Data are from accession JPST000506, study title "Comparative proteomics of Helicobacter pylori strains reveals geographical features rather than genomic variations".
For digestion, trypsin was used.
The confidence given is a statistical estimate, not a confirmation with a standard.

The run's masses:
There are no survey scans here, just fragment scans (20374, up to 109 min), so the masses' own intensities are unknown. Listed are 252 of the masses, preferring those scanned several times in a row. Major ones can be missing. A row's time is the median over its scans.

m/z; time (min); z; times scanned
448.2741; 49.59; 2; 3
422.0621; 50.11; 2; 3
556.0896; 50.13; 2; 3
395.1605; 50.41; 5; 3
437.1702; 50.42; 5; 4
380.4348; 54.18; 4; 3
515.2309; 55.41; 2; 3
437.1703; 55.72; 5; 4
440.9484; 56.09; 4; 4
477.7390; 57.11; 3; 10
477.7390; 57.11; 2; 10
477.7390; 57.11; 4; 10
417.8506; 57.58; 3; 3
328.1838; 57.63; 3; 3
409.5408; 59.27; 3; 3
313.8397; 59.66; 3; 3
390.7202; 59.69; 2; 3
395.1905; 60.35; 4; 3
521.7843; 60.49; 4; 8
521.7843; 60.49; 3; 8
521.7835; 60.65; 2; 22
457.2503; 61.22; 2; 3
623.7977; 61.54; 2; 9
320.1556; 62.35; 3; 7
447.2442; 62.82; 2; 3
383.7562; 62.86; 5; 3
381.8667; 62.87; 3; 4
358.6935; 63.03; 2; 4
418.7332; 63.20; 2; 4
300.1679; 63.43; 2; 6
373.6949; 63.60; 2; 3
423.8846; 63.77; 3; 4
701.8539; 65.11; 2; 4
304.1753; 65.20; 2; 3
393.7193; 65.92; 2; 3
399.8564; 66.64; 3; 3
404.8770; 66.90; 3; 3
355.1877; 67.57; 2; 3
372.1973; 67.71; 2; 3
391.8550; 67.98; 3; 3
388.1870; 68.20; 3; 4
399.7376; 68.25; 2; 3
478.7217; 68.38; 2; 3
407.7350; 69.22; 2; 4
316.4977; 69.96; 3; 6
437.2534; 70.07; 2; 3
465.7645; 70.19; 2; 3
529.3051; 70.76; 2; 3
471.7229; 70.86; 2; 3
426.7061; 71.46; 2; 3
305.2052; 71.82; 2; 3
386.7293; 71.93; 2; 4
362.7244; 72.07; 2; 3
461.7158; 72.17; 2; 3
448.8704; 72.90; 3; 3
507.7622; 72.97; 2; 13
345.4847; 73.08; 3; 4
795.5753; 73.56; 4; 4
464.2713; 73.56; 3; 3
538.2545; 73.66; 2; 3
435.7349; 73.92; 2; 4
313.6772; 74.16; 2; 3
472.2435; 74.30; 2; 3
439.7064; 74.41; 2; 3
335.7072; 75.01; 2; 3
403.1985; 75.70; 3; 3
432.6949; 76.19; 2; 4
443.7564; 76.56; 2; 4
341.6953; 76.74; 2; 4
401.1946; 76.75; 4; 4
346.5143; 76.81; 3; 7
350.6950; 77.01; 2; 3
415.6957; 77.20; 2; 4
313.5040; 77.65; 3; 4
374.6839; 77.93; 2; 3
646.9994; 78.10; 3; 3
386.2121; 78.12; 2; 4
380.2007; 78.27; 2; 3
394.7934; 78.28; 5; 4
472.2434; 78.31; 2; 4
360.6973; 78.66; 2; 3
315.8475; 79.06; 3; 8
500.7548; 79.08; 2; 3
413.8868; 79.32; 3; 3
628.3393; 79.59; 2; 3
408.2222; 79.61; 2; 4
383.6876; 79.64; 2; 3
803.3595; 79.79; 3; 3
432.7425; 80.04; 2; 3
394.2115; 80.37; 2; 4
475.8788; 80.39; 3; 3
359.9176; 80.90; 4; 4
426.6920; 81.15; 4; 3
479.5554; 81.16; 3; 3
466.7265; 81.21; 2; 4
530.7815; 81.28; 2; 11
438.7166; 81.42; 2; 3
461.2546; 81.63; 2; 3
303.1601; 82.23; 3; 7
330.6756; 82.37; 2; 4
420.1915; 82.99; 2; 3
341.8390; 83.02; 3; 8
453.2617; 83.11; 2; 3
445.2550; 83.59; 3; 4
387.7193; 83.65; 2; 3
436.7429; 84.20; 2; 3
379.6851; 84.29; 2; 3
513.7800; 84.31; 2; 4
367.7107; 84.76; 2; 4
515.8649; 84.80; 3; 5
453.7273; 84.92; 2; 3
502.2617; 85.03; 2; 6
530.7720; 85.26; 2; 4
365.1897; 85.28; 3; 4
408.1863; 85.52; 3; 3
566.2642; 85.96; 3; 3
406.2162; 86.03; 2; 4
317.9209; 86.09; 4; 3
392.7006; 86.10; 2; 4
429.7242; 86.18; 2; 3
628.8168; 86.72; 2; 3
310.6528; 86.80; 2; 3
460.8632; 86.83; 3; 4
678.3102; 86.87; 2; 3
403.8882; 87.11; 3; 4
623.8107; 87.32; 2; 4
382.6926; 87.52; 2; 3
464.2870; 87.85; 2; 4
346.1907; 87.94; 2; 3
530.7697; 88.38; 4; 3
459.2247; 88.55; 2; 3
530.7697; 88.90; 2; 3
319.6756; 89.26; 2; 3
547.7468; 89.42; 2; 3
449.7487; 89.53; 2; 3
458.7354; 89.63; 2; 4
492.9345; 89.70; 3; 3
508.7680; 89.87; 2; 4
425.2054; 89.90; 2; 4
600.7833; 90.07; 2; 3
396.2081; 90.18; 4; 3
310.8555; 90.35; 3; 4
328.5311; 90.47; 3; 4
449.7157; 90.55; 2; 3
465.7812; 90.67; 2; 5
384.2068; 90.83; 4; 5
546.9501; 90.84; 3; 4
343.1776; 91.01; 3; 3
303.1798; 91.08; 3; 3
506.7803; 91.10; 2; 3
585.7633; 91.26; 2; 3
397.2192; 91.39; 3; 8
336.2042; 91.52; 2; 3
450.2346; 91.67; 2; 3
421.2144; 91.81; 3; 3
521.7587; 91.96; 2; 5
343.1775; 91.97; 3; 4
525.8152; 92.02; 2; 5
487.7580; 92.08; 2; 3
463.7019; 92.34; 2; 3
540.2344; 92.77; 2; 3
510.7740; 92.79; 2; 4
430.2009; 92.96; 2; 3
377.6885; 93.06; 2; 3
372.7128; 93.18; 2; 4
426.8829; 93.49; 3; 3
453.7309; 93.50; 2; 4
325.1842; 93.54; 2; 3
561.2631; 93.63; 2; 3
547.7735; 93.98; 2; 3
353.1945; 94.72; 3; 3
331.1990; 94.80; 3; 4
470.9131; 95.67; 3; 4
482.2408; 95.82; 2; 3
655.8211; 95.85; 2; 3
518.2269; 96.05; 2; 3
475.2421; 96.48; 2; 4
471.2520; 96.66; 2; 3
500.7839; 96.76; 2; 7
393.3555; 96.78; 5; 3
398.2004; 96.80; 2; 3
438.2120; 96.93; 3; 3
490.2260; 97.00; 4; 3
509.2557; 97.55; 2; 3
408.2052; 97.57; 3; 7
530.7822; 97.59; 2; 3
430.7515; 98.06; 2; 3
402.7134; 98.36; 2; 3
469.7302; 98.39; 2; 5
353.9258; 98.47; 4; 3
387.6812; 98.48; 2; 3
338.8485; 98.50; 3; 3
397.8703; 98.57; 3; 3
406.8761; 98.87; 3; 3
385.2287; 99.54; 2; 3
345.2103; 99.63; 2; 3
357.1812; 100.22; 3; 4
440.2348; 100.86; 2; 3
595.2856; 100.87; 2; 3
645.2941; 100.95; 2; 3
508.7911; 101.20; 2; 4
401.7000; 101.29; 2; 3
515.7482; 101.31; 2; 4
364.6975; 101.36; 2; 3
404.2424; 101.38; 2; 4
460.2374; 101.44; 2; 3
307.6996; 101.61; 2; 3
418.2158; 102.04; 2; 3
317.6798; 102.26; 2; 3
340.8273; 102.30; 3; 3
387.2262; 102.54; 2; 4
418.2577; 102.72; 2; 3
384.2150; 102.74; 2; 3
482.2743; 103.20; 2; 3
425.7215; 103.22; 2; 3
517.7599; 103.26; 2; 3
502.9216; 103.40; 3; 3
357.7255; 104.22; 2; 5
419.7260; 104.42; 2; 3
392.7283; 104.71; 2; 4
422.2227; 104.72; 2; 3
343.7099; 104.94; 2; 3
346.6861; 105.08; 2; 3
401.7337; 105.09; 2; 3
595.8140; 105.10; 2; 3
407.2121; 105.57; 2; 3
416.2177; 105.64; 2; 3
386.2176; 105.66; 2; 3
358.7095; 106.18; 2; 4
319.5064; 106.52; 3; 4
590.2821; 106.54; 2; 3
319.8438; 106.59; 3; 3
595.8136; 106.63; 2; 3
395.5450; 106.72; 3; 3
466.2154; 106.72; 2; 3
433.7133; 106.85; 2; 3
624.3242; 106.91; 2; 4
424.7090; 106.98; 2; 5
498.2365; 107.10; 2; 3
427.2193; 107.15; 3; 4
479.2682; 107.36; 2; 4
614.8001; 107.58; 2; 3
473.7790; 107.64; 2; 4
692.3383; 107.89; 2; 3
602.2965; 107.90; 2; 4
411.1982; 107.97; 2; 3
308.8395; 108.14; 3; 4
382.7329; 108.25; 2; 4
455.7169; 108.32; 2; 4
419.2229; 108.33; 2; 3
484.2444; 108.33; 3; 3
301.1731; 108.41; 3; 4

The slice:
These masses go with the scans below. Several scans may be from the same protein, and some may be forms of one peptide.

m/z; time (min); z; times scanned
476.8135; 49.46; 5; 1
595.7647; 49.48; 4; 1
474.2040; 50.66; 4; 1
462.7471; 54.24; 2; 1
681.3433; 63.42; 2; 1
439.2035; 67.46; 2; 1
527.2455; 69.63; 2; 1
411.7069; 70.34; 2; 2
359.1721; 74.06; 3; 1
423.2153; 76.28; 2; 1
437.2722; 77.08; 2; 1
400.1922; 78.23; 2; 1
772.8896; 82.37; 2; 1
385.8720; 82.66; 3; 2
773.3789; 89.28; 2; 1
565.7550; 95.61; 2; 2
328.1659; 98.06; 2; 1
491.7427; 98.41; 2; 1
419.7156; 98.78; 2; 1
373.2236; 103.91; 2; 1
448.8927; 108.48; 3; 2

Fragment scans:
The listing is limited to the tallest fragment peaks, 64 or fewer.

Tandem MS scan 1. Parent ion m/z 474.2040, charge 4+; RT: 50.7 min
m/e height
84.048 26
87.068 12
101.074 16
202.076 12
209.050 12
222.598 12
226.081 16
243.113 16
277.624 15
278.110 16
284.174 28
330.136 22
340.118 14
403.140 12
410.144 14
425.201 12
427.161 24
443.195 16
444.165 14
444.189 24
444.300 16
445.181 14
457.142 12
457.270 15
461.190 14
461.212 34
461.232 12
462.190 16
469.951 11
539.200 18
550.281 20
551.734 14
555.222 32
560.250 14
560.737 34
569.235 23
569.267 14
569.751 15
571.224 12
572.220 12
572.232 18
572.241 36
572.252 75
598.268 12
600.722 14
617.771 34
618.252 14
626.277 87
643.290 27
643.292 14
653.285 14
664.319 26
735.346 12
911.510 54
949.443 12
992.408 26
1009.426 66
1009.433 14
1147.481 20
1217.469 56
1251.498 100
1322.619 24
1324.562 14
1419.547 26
Best match: NSQNQANQC[Carbamidomethyl]NANHEHK
Posterior probability: 99%
Competing matches: none in contention
Source protein: Uncharacterized protein (HG562_07995, A0A083YES3)
Assignments:
284.174  y2+
550.281  y4+
664.319  y5+
735.346  y6+
425.201  y7++
1009.426  y8+
569.235  y9++
626.277  y10++
330.136  b3+
444.189  b4+
572.241  b5+
643.290  b6+
992.408  y8-NH3+
560.250  y9-H2O++
560.737  y9-NH3++
653.285  y11-NH3++
427.161  b4-NH3+
555.222  b5-NH3+
469.951  prec-NH3++++
403.140  internal-NQC[Carbamidomethyl]

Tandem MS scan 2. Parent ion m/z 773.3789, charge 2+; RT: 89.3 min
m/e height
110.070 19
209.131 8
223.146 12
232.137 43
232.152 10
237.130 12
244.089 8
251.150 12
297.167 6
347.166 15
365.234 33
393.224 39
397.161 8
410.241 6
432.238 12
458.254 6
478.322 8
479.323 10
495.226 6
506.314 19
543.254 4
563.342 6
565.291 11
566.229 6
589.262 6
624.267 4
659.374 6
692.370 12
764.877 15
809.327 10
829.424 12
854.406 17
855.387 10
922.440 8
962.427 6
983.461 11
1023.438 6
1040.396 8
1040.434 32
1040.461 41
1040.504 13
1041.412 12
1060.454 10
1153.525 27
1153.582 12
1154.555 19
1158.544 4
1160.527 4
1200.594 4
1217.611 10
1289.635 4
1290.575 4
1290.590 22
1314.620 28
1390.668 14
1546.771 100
Best match: GVVHIGEHQNQN[Deamidated]GR
Posterior probability: 99%
Competing matches: none in contention
Source protein: tRNA uridine 5-carboxymethylaminomethyl modification enzyme MnmG (mnmG, Q9ZML9)
Assignments:
232.137  y2+
347.166  y3+
589.262  y5+
1040.461  y9+
1153.525  y10+
1290.590  y11+
393.224  b4+
506.314  b5+
692.370  b7+
829.424  b8+
1314.620  b12+
1023.438  y9-NH3+
764.877  prec-NH3++
110.070  immonium H

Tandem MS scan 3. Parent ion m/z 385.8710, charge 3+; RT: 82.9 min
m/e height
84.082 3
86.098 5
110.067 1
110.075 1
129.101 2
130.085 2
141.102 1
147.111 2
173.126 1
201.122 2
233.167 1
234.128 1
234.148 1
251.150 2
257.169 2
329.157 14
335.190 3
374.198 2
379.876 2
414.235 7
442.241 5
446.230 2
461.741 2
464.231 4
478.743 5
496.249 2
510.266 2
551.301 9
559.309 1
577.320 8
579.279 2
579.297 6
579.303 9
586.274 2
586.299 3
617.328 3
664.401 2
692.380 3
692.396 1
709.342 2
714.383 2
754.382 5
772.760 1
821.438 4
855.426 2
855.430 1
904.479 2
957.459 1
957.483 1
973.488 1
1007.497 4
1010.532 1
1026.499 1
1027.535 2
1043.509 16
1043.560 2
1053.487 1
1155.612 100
Best match: GRDIHLETSK
Posterior probability: 99%
Competing matches: none in contention
Source protein: DNA polymerase I (polA, P56105)
Assignments:
147.111  y1+
234.148  y2+
335.190  y3+
464.231  y4+
577.320  y5+
714.383  y6+
414.235  y7++
329.157  b3+
442.241  b4+
579.297  b5+
692.380  b6+
821.438  b7+
461.741  b8++
129.101  y1-H2O+
130.085  y1-NH3+
446.230  y4-H2O+
559.309  y5-H2O+
904.479  b8-H2O+
496.249  b9-H2O++
551.301  a5+
379.876  prec-H2O+++
1155.612  prec+
84.082  immonium K-NH3
86.098  immonium L/I

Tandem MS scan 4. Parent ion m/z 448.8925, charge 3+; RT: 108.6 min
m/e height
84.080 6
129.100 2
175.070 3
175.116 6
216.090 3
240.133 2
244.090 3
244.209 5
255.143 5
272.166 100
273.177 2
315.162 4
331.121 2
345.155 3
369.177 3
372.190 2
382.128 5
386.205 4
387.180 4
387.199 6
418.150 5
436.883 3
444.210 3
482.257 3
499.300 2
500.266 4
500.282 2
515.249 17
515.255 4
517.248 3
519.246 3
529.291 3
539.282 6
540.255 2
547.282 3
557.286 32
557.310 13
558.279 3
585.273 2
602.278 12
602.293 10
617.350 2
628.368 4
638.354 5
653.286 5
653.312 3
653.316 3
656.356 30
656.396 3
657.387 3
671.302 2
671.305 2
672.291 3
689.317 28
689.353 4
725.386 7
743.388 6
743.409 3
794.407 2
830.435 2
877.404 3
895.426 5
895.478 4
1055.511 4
Best match: KEELGVSSQDPR
Posterior probability: 99%
Competing matches: none in contention
Source protein: Penta-phosphate guanosine-3'-pyrophosphohydrolase (B0X56_00985, A0ABD6QYV1)
Assignments:
175.116  y1+
272.166  y2+
387.199  y3+
515.255  y4+
602.293  y5+
689.317  y6+
387.180  b3+
500.266  b4+
557.286  b5+
656.356  b6+
743.388  b7+
372.190  b7++
830.435  b8+
255.143  y2-NH3+
585.273  y5-NH3+
671.305  y6-H2O+
672.291  y6-NH3+
240.133  b2-H2O+
369.177  b3-H2O+
482.257  b4-H2O+
539.282  b5-H2O+
540.255  b5-NH3+
638.354  b6-H2O+
725.386  b7-H2O+
1055.511  b10-H2O+
529.291  a5+
331.121  internal-SQD
84.080  immonium K-NH3

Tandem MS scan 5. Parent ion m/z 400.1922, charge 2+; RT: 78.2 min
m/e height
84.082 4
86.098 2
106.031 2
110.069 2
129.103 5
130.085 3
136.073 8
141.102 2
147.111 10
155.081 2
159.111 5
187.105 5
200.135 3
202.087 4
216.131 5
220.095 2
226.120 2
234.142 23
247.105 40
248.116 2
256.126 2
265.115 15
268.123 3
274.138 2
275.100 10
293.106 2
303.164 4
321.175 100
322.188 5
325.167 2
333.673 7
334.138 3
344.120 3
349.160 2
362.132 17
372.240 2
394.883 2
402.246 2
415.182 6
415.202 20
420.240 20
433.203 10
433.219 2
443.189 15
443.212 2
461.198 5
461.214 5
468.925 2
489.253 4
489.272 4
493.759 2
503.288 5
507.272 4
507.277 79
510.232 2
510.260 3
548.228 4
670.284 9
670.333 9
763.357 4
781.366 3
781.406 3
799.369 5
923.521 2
Best match: EYSVSSK
Posterior probability: 99%
Competing matches: none in contention
Source protein: 36 kDa antigen (HP_1488, P94851) (or a close relative)
Assignments:
147.111  y1+
234.142  y2+
321.175  y3+
420.240  y4+
507.277  y5+
670.333  y6+
130.085  y1-NH3+
216.131  y2-H2O+
303.164  y3-H2O+
275.100  b2-H2O+
362.132  b3-H2O+
461.198  b4-H2O+
548.228  b5-H2O+
265.115  a2+
799.369  prec+
159.111  internal-SV-CO
187.105  internal-SV
256.126  internal-SVS-H2O
274.138  internal-SVS
136.073  immonium Y

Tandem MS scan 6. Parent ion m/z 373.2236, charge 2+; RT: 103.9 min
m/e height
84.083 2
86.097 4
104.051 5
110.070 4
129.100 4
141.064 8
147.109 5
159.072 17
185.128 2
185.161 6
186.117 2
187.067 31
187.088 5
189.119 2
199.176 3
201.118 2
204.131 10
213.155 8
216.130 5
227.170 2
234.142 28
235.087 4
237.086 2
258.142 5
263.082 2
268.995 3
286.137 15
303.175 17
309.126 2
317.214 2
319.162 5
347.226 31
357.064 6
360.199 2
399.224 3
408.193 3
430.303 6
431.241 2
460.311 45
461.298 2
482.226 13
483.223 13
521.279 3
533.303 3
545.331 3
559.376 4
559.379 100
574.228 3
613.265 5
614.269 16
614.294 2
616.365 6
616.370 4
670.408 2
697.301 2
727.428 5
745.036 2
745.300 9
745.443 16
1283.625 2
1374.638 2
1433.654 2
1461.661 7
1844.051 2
Best match: GEVIISK
Posterior probability: 98%
Competing matches: none in contention
Source protein: DNA ligase (ligA, O25336)
Assignments:
147.109  y1+
234.142  y2+
347.226  y3+
460.311  y4+
559.379  y5+
187.067  b2+
286.137  b3+
399.224  b4+
129.100  y1-H2O+
216.130  y2-H2O+
670.408  y6-H2O+
159.072  a2+
258.142  a3+
745.443  prec+
86.097  immonium L/I

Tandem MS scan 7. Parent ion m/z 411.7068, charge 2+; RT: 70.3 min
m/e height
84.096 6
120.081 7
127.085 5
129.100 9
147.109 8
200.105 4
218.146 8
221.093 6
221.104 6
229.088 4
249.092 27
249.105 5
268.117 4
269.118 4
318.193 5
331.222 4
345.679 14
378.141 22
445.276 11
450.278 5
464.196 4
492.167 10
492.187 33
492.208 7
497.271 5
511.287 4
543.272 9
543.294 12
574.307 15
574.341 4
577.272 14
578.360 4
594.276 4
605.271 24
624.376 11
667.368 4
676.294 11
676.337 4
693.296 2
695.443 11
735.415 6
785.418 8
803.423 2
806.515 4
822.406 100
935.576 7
Best match: [Gln->pyro-Glu]-QHENIAK
Posterior probability: 85%
Competing matches: none in contention
Source protein: tRNA uridine 5-carboxymethylaminomethyl modification enzyme MnmG (mnmG, Q9ZML9)
Assignments:
218.146  y2+
445.276  y4+
378.141  b3+
492.187  b4+
605.271  b5+
676.294  b6+
221.104  a2+
577.272  a5+
822.406  prec+

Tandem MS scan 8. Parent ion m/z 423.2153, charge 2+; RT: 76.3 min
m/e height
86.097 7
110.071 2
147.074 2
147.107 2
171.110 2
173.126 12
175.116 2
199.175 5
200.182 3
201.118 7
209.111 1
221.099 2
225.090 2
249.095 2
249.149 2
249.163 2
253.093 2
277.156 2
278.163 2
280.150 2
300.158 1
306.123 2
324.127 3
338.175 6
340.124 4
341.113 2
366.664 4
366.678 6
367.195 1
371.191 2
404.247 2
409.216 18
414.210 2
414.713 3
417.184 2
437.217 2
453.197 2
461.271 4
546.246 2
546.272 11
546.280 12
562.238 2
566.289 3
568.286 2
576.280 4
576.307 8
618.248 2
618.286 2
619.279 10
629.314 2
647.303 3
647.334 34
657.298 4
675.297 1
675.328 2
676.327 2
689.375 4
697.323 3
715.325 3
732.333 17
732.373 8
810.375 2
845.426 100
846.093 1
Best match: LGEHAYR
Posterior probability: 95%
Competing matches: none in contention
Source protein: tRNA uridine 5-carboxymethylaminomethyl modification enzyme MnmG (mnmG, Q9ZML9)
Assignments:
175.116  y1+
409.216  y3+
546.280  y4+
675.328  y5+
732.333  y6+
366.678  y6++
171.110  b2+
300.158  b3+
437.217  b4+
657.298  y5-H2O+
715.325  y6-NH3+
414.210  prec-H2O++
845.426  prec+
86.097  immonium L/I
110.071  immonium H

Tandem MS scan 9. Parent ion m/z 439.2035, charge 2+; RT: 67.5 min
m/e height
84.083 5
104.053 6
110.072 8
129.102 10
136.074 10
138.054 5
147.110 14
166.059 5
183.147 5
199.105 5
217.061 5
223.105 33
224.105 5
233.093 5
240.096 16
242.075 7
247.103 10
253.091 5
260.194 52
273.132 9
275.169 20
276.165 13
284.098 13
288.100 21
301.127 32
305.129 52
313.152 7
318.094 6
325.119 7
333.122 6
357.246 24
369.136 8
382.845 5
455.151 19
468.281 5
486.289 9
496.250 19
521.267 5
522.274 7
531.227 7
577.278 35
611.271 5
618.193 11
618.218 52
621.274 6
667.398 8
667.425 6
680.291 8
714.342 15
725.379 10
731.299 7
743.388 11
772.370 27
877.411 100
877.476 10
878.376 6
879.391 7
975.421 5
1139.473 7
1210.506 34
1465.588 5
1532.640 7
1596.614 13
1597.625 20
Best match: YHDSDLK
Posterior probability: 85%
Competing matches: none in contention
Source protein: Penta-phosphate guanosine-3'-pyrophosphohydrolase (B0X56_00985, A0ABD6QYV1)
Assignments:
147.110  y1+
260.194  y2+
577.278  y5+
714.342  y6+
301.127  b2+
618.218  b5+
731.299  b6+
129.102  y1-H2O+
273.132  a2+
455.151  internal-HDSD
110.072  immonium H
136.074  immonium Y

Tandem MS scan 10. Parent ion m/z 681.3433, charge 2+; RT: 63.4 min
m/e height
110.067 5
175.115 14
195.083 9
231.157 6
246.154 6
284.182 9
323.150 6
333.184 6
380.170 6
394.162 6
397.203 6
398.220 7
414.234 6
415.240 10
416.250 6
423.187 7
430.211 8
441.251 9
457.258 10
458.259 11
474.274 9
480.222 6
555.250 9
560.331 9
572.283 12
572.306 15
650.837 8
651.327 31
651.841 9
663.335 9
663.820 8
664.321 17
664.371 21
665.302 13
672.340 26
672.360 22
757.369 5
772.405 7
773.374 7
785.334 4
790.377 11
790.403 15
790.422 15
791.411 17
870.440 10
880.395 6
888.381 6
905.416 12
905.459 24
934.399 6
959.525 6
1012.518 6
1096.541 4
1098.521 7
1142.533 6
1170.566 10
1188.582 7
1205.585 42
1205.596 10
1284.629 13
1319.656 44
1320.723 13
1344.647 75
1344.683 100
Best match: RGSRDETINSAR
Posterior probability: 90%
Competing matches: none in contention
Source protein: 36 kDa antigen (HP_1488, P94851) (or a close relative)
Assignments:
175.115  y1+
246.154  y2+
333.184  y3+
790.403  y7+
905.416  y8+
1205.585  y11+
457.258  b4+
572.283  b5+
773.374  y7-NH3+
555.250  b5-NH3+
785.334  b7-NH3+
1098.521  b10-H2O+
672.340  prec-H2O++

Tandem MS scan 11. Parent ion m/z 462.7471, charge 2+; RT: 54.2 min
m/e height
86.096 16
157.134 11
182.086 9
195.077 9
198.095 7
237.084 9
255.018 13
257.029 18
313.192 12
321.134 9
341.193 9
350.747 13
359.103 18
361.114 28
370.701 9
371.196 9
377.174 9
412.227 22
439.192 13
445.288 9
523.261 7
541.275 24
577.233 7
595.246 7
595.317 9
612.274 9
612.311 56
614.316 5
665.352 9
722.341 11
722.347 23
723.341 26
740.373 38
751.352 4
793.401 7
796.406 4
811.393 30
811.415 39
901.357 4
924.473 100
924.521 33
Best match: LAQAEAGHK
Posterior probability: 99%
Competing matches: none in contention
Source protein: 36 kDa antigen (HP_1488, P94851) (or a close relative)
Assignments:
341.193  y3+
412.227  y4+
541.275  y5+
612.311  y6+
740.373  y7+
811.415  y8+
313.192  b3+
523.261  y5-H2O+
722.347  y7-H2O+
723.341  y7-NH3+
793.401  y8-H2O+
157.134  a2+
86.096  immonium L/I

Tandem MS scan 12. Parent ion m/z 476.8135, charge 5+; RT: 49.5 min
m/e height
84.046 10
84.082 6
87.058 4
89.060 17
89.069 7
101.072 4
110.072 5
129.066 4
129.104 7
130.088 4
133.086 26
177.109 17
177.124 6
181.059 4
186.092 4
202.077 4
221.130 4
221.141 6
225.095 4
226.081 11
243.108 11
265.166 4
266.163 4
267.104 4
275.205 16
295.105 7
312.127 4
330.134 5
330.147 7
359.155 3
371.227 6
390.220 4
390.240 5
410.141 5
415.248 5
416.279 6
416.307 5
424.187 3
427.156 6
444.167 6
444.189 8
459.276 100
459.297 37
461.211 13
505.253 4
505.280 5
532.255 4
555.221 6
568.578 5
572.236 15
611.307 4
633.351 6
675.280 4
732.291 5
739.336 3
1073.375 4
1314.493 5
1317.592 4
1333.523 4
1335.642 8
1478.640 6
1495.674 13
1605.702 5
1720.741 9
Compared with scan 1, this peptide measures about 486.24 Da heavier. Shared peaks include scan 1's b4+ and b5+. Moved by the same mass: scan 1's y8+ to 1495.674 (y12+ here).
Best match: NSQNQANQC[Carbamidomethyl]NANHEHKN[Deamidated]DKK
Posterior probability: 95%
Competing matches: none in contention
Source protein: Uncharacterized protein (HG562_07995, A0A083YES3)
Assignments:
275.205  y2+
390.240  y3+
505.253  y4+
633.351  y5+
611.307  y10++
1335.642  y11+
1495.674  y12+
330.147  b3+
444.189  b4+
572.236  b5+
129.104  y1-H2O+
130.088  y1-NH3+
1478.640  y12-NH3+
739.336  y12-H2O++
1605.702  y13-H2O+
1720.741  y14-NH3+
312.127  b3-H2O+
427.156  b4-NH3+
555.221  b5-NH3+
732.291  b13-H2O++
359.155  internal-KN[Deamidated]D
84.082  immonium K-NH3
101.072  immonium Q
110.072  immonium H

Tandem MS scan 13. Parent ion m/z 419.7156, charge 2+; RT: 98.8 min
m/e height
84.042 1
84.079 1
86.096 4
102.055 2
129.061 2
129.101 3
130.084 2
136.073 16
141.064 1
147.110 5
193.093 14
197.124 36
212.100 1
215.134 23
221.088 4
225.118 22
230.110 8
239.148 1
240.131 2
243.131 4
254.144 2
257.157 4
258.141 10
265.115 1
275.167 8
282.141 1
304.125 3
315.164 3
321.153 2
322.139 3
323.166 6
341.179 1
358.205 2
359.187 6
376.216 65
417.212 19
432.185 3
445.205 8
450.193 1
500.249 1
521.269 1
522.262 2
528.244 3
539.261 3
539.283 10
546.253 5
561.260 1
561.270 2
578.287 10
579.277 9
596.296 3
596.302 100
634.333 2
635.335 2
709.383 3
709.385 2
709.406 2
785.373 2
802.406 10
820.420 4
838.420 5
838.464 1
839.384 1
Best match: ELGYTQK
Posterior probability: 99%
Competing matches: none in contention
Source protein: DNA ligase (ligA, O25336)
Assignments:
147.110  y1+
275.167  y2+
376.216  y3+
539.283  y4+
596.302  y5+
709.385  y6+
243.131  b2+
129.101  y1-H2O+
130.084  y1-NH3+
257.157  y2-H2O+
258.141  y2-NH3+
358.205  y3-H2O+
359.187  y3-NH3+
521.269  y4-H2O+
522.262  y4-NH3+
578.287  y5-H2O+
579.277  y5-NH3+
225.118  b2-H2O+
282.141  b3-H2O+
445.205  b4-H2O+
546.253  b5-H2O+
102.055  a1+
215.134  a2+
838.420  prec+
212.100  internal-TQ-H2O
230.110  internal-TQ
265.115  internal-YT
304.125  internal-GYT-H2O
322.139  internal-GYT
450.193  internal-GYTQ
84.079  immonium K-NH3
86.096  immonium L/I
136.073  immonium Y

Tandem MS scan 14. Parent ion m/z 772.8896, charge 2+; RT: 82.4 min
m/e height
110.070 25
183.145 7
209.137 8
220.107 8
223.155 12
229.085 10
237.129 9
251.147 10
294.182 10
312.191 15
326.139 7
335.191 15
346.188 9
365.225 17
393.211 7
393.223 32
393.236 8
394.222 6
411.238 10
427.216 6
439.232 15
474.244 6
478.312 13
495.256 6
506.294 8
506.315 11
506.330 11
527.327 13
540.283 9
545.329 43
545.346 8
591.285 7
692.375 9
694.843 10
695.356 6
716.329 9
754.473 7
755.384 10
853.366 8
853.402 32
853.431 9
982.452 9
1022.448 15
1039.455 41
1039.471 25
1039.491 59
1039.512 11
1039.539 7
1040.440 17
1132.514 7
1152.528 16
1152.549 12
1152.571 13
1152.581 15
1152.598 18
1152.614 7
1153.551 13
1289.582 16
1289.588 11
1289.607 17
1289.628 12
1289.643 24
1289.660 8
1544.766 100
Compared with scan 2, the neutral mass is about 0.98 Da lighter. Recurring here: that scan's b4+, b5+ and b7+. Shifted by that mass: that scan's y3+ to 346.188, y9+ to 1039.471, y10+ to 1152.549, y11+ to 1289.607.
Best match: GVVHIGEHQNQNGR
Posterior probability: 90%
Competing matches: none in contention
Source protein: tRNA uridine 5-carboxymethylaminomethyl modification enzyme MnmG (mnmG, Q9ZML9)
Assignments:
346.188  y3+
474.244  y4+
716.329  y6+
853.402  y7+
982.452  y8+
1039.471  y9+
1152.549  y10+
1289.607  y11+
694.843  y12++
393.223  b4+
506.315  b5+
692.375  b7+
1022.448  y9-NH3+
545.329  b6-H2O+
591.285  b11-H2O++
478.312  a5+
1544.766  prec+
110.070  immonium H

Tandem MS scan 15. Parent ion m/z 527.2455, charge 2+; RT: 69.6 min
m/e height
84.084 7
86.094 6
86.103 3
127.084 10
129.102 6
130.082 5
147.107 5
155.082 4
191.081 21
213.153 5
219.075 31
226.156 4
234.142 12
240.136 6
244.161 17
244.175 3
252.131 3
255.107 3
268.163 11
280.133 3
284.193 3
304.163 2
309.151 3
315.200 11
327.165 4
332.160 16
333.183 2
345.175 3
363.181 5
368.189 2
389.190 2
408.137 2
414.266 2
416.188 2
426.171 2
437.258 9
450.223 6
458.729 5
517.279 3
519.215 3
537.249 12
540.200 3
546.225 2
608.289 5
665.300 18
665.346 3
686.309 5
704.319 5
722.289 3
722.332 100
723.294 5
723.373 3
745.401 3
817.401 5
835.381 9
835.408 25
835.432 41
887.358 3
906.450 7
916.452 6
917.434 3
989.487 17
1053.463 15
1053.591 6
Best match: M[Oxidation]ALGGASSESK
Posterior probability: 99%
Competing matches: none in contention
Source protein: 36 kDa antigen (HP_1488, P94851) (or a close relative)
Assignments:
234.142  y2+
363.181  y3+
450.223  y4+
537.249  y5+
608.289  y6+
665.300  y7+
722.332  y8+
835.408  y9+
906.450  y10+
332.160  b3+
389.190  b4+
129.102  y1-H2O+
345.175  y3-H2O+
704.319  y8-H2O+
817.401  y9-H2O+
155.082  b2-CH4SO+
268.163  b3-CH4SO+
191.081  a2+
304.163  a3+
86.094  immonium L/I

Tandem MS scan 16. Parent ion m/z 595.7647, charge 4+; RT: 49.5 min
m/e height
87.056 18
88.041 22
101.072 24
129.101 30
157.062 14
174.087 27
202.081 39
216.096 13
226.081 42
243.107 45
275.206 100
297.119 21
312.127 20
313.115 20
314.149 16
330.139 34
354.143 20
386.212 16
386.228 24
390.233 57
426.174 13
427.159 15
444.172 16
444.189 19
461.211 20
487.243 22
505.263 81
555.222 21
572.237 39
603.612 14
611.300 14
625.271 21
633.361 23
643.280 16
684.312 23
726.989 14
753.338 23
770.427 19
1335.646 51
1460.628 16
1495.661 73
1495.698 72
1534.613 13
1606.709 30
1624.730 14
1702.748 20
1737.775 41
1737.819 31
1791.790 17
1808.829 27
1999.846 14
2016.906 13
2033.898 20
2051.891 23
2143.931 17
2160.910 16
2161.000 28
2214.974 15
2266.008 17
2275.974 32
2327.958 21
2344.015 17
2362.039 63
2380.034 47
The same neutral mass as scan 12, in a different charge state and at about the same time. The peaks in common include that scan's b5+, y2+, y3+, y4+, y5+, y10++, y11+ and y12+.
Best match: NSQNQANQC[Carbamidomethyl]NANHEHKN[Deamidated]DKK
Posterior probability: 98%
Competing matches: none in contention
Source protein: Uncharacterized protein (HG562_07995, A0A083YES3)
Assignments:
275.206  y2+
390.233  y3+
505.263  y4+
633.361  y5+
770.427  y6+
611.300  y10++
1335.646  y11+
1495.661  y12+
1737.775  y14+
1808.829  y15+
603.612  y15+++
684.312  y17+++
726.989  y18+++
2266.008  y19+
202.081  b2+
330.139  b3+
444.189  b4+
572.237  b5+
643.280  b6+
129.101  y1-H2O+
487.243  y4-H2O+
1606.709  y13-NH3+
1791.790  y15-NH3+
2033.898  y17-NH3+
2161.000  y18-H2O+
312.127  b3-H2O+
313.115  b3-NH3+
426.174  b4-H2O+
427.159  b4-NH3+
555.222  b5-NH3+
625.271  b6-H2O+
87.056  a1+
174.087  a2+
2380.034  prec+
243.107  internal-QN
314.149  internal-NQA
88.041  immonium D
101.072  immonium Q

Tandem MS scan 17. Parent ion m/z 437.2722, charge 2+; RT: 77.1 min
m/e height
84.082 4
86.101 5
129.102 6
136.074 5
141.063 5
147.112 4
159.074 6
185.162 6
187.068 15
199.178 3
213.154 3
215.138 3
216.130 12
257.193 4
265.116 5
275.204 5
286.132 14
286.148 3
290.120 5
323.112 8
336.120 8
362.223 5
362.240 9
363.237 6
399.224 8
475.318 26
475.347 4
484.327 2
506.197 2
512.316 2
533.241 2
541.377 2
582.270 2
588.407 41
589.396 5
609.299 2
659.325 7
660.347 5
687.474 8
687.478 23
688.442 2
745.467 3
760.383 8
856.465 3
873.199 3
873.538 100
Against scan 6, this peptide measures about 128.10 Da heavier. The peaks in common include scan 6's b2+, b4+ and y1+. Shifted by that mass: that scan's y2+ to 362.240 (y3+ here), y3+ to 475.318 (y4+ here), y4+ to 588.407 (y5+ here), y5+ to 687.478 (y6+ here).
Best match: GEVIISKK
Posterior probability: 99%
Competing matches: none in contention
Source protein: DNA ligase (ligA, O25336)
Assignments:
147.112  y1+
275.204  y2+
362.240  y3+
475.318  y4+
588.407  y5+
687.478  y6+
187.068  b2+
399.224  b4+
512.316  b5+
129.102  y1-H2O+
159.074  a2+
873.538  prec+
84.082  immonium K-NH3

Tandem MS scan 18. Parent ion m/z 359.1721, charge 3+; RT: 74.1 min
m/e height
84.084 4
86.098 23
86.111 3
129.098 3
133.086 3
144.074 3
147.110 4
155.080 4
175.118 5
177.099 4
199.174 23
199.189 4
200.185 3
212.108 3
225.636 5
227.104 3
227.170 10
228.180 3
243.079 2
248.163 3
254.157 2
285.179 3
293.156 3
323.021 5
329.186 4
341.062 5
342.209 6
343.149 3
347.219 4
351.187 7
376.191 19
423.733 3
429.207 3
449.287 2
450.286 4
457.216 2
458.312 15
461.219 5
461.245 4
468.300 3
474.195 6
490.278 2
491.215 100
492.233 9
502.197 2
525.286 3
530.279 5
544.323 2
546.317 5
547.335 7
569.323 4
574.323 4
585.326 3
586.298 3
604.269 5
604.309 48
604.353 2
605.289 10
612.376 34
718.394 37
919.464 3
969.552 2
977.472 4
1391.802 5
Best match: unidentified

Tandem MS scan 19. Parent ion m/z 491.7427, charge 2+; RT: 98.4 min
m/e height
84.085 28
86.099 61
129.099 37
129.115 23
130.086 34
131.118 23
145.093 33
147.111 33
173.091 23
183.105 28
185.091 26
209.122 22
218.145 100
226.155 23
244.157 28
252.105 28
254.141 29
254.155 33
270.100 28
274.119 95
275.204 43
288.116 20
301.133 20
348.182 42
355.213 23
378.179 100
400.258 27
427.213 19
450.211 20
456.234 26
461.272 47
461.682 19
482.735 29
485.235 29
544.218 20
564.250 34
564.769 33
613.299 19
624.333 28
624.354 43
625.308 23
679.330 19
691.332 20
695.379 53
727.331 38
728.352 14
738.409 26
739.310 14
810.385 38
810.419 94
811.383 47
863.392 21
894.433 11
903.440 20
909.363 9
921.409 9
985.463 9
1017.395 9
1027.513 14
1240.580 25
Best match: ATDAYINSK
Posterior probability: 99%
Competing matches: none in contention
Source protein: Penta-phosphate guanosine-3'-pyrophosphohydrolase (B0X56_00985, A0ABD6QYV1)
Assignments:
147.111  y1+
348.182  y3+
461.272  y4+
624.333  y5+
695.379  y6+
810.385  y7+
456.234  y8++
173.091  b2+
288.116  b3+
130.086  y1-NH3+
894.433  y8-NH3+
482.735  prec-H2O++
86.099  immonium L/I

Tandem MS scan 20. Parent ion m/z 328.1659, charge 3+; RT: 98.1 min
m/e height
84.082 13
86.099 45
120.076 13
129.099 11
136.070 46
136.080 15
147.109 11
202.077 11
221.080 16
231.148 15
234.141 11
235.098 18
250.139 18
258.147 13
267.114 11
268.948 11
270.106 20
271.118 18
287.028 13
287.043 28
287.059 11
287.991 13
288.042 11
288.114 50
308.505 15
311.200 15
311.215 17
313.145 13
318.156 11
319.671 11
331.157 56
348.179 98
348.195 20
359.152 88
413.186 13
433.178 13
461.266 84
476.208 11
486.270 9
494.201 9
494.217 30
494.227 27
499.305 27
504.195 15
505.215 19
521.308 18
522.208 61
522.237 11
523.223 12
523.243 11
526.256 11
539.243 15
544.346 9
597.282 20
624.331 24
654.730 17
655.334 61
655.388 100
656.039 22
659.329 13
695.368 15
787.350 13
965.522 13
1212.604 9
The same neutral mass as scan 19, in a different charge state and at about the same time. Shared peaks include that scan's b3+, y1+, y3+, y4+, y5+ and y6+.
Best match: ATDAYINSK
Posterior probability: 90%
Competing matches: none in contention
Source protein: Penta-phosphate guanosine-3'-pyrophosphohydrolase (B0X56_00985, A0ABD6QYV1)
Assignments:
147.109  y1+
234.141  y2+
348.179  y3+
461.266  y4+
624.331  y5+
695.368  y6+
348.195  y6++
288.114  b3+
359.152  b4+
522.208  b5+
331.157  y3-NH3+
270.106  b3-H2O+
504.195  b5-H2O+
494.217  a5+
86.099  immonium L/I

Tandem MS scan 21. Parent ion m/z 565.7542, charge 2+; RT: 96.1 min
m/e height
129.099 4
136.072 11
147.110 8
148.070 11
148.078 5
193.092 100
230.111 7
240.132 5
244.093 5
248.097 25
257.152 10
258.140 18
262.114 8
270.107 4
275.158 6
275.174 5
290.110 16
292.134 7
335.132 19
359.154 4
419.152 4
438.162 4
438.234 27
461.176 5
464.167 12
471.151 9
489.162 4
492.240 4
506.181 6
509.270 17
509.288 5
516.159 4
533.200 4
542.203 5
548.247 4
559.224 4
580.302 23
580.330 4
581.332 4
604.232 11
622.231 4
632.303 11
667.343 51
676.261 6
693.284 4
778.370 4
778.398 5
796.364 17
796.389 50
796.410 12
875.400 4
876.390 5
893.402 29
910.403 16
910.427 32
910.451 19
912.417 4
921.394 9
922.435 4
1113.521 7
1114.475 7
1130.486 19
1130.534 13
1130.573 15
Best match: [Carbamidomethyl]-YNESAAYQK
Posterior probability: 85%
Competing matches: none in contention
Source protein: 36 kDa antigen (HP_1488, P94851) (or a close relative)
Assignments:
147.110  y1+
275.174  y2+
438.234  y3+
509.270  y4+
580.302  y5+
667.343  y6+
796.389  y7+
910.427  y8+
335.132  b2+
693.284  b6+
258.140  y2-NH3+
492.240  y4-NH3+
778.370  y7-H2O+
893.402  y8-NH3+
533.200  b4-H2O+
604.232  b5-H2O+
676.261  b6-NH3+
230.111  internal-SAA
244.093  internal-NE
359.154  internal-ESAA

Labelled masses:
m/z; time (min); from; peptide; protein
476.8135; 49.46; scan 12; NSQNQANQC[Carbamidomethyl]NANHEHKN[Deamidated]DKK; Uncharacterized protein (A0A083YES3)
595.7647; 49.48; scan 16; NSQNQANQC[Carbamidomethyl]NANHEHKN[Deamidated]DKK; Uncharacterized protein (A0A083YES3)
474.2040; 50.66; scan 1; NSQNQANQC[Carbamidomethyl]NANHEHK; Uncharacterized protein (A0A083YES3)
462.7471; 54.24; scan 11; LAQAEAGHK; HP_1488 (or a close relative)
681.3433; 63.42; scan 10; RGSRDETINSAR; HP_1488 (or a close relative)
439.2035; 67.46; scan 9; YHDSDLK; Penta-phosphate guanosine-3'-pyrophosphohydrolase (A0ABD6QYV1)
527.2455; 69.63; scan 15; M[Oxidation]ALGGASSESK; HP_1488 (or a close relative)
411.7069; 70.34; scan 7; [Gln->pyro-Glu]-QHENIAK; mnmG
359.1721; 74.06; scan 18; unlabelled; -
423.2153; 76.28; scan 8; LGEHAYR; mnmG
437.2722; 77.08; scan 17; GEVIISKK; ligA
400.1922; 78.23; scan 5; EYSVSSK; HP_1488 (or a close relative)
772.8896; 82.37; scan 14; GVVHIGEHQNQNGR; mnmG
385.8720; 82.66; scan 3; GRDIHLETSK; polA
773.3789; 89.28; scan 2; GVVHIGEHQNQN[Deamidated]GR; mnmG
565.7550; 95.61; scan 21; [Carbamidomethyl]-YNESAAYQK; HP_1488 (or a close relative)
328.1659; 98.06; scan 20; ATDAYINSK; Penta-phosphate guanosine-3'-pyrophosphohydrolase (A0ABD6QYV1)
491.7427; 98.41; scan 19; ATDAYINSK; Penta-phosphate guanosine-3'-pyrophosphohydrolase (A0ABD6QYV1)
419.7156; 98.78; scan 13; ELGYTQK; ligA
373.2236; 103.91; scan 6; GEVIISK; ligA
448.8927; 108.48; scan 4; KEELGVSSQDPR; Penta-phosphate guanosine-3'-pyrophosphohydrolase (A0ABD6QYV1)

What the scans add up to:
- Scans 1, 12 and 16: 2 peptides of Uncharacterized protein (HG562_07995, A0A083YES3). These scans cover residues 27-46 of its 46 residues.
- Scans 2, 7, 8 and 14: 3 peptides of tRNA uridine 5-carboxymethylaminomethyl modification enzyme MnmG (mnmG, Q9ZML9). These scans cover residues 159-172, 445-451 and 551-557 of its 621 residues.
- Scans 4, 9, 19 and 20: 3 peptides of Penta-phosphate guanosine-3'-pyrophosphohydrolase (B0X56_00985, A0ABD6QYV1). These scans cover residues 127-138, 393-399 and 451-459 of its 776 residues.
- Scans 5, 10, 11, 15 and 21: 5 peptides of 36 kDa antigen (HP_1488, P94851). These scans cover residues 46-52, 86-94, 105-116, 162-170 and 173-183 of its 329 residues. Each could also come from a close relative.
- Scans 6, 13 and 17: 3 peptides of DNA ligase (ligA, O25336). These scans cover residues 166-173 and 291-297 of its 656 residues.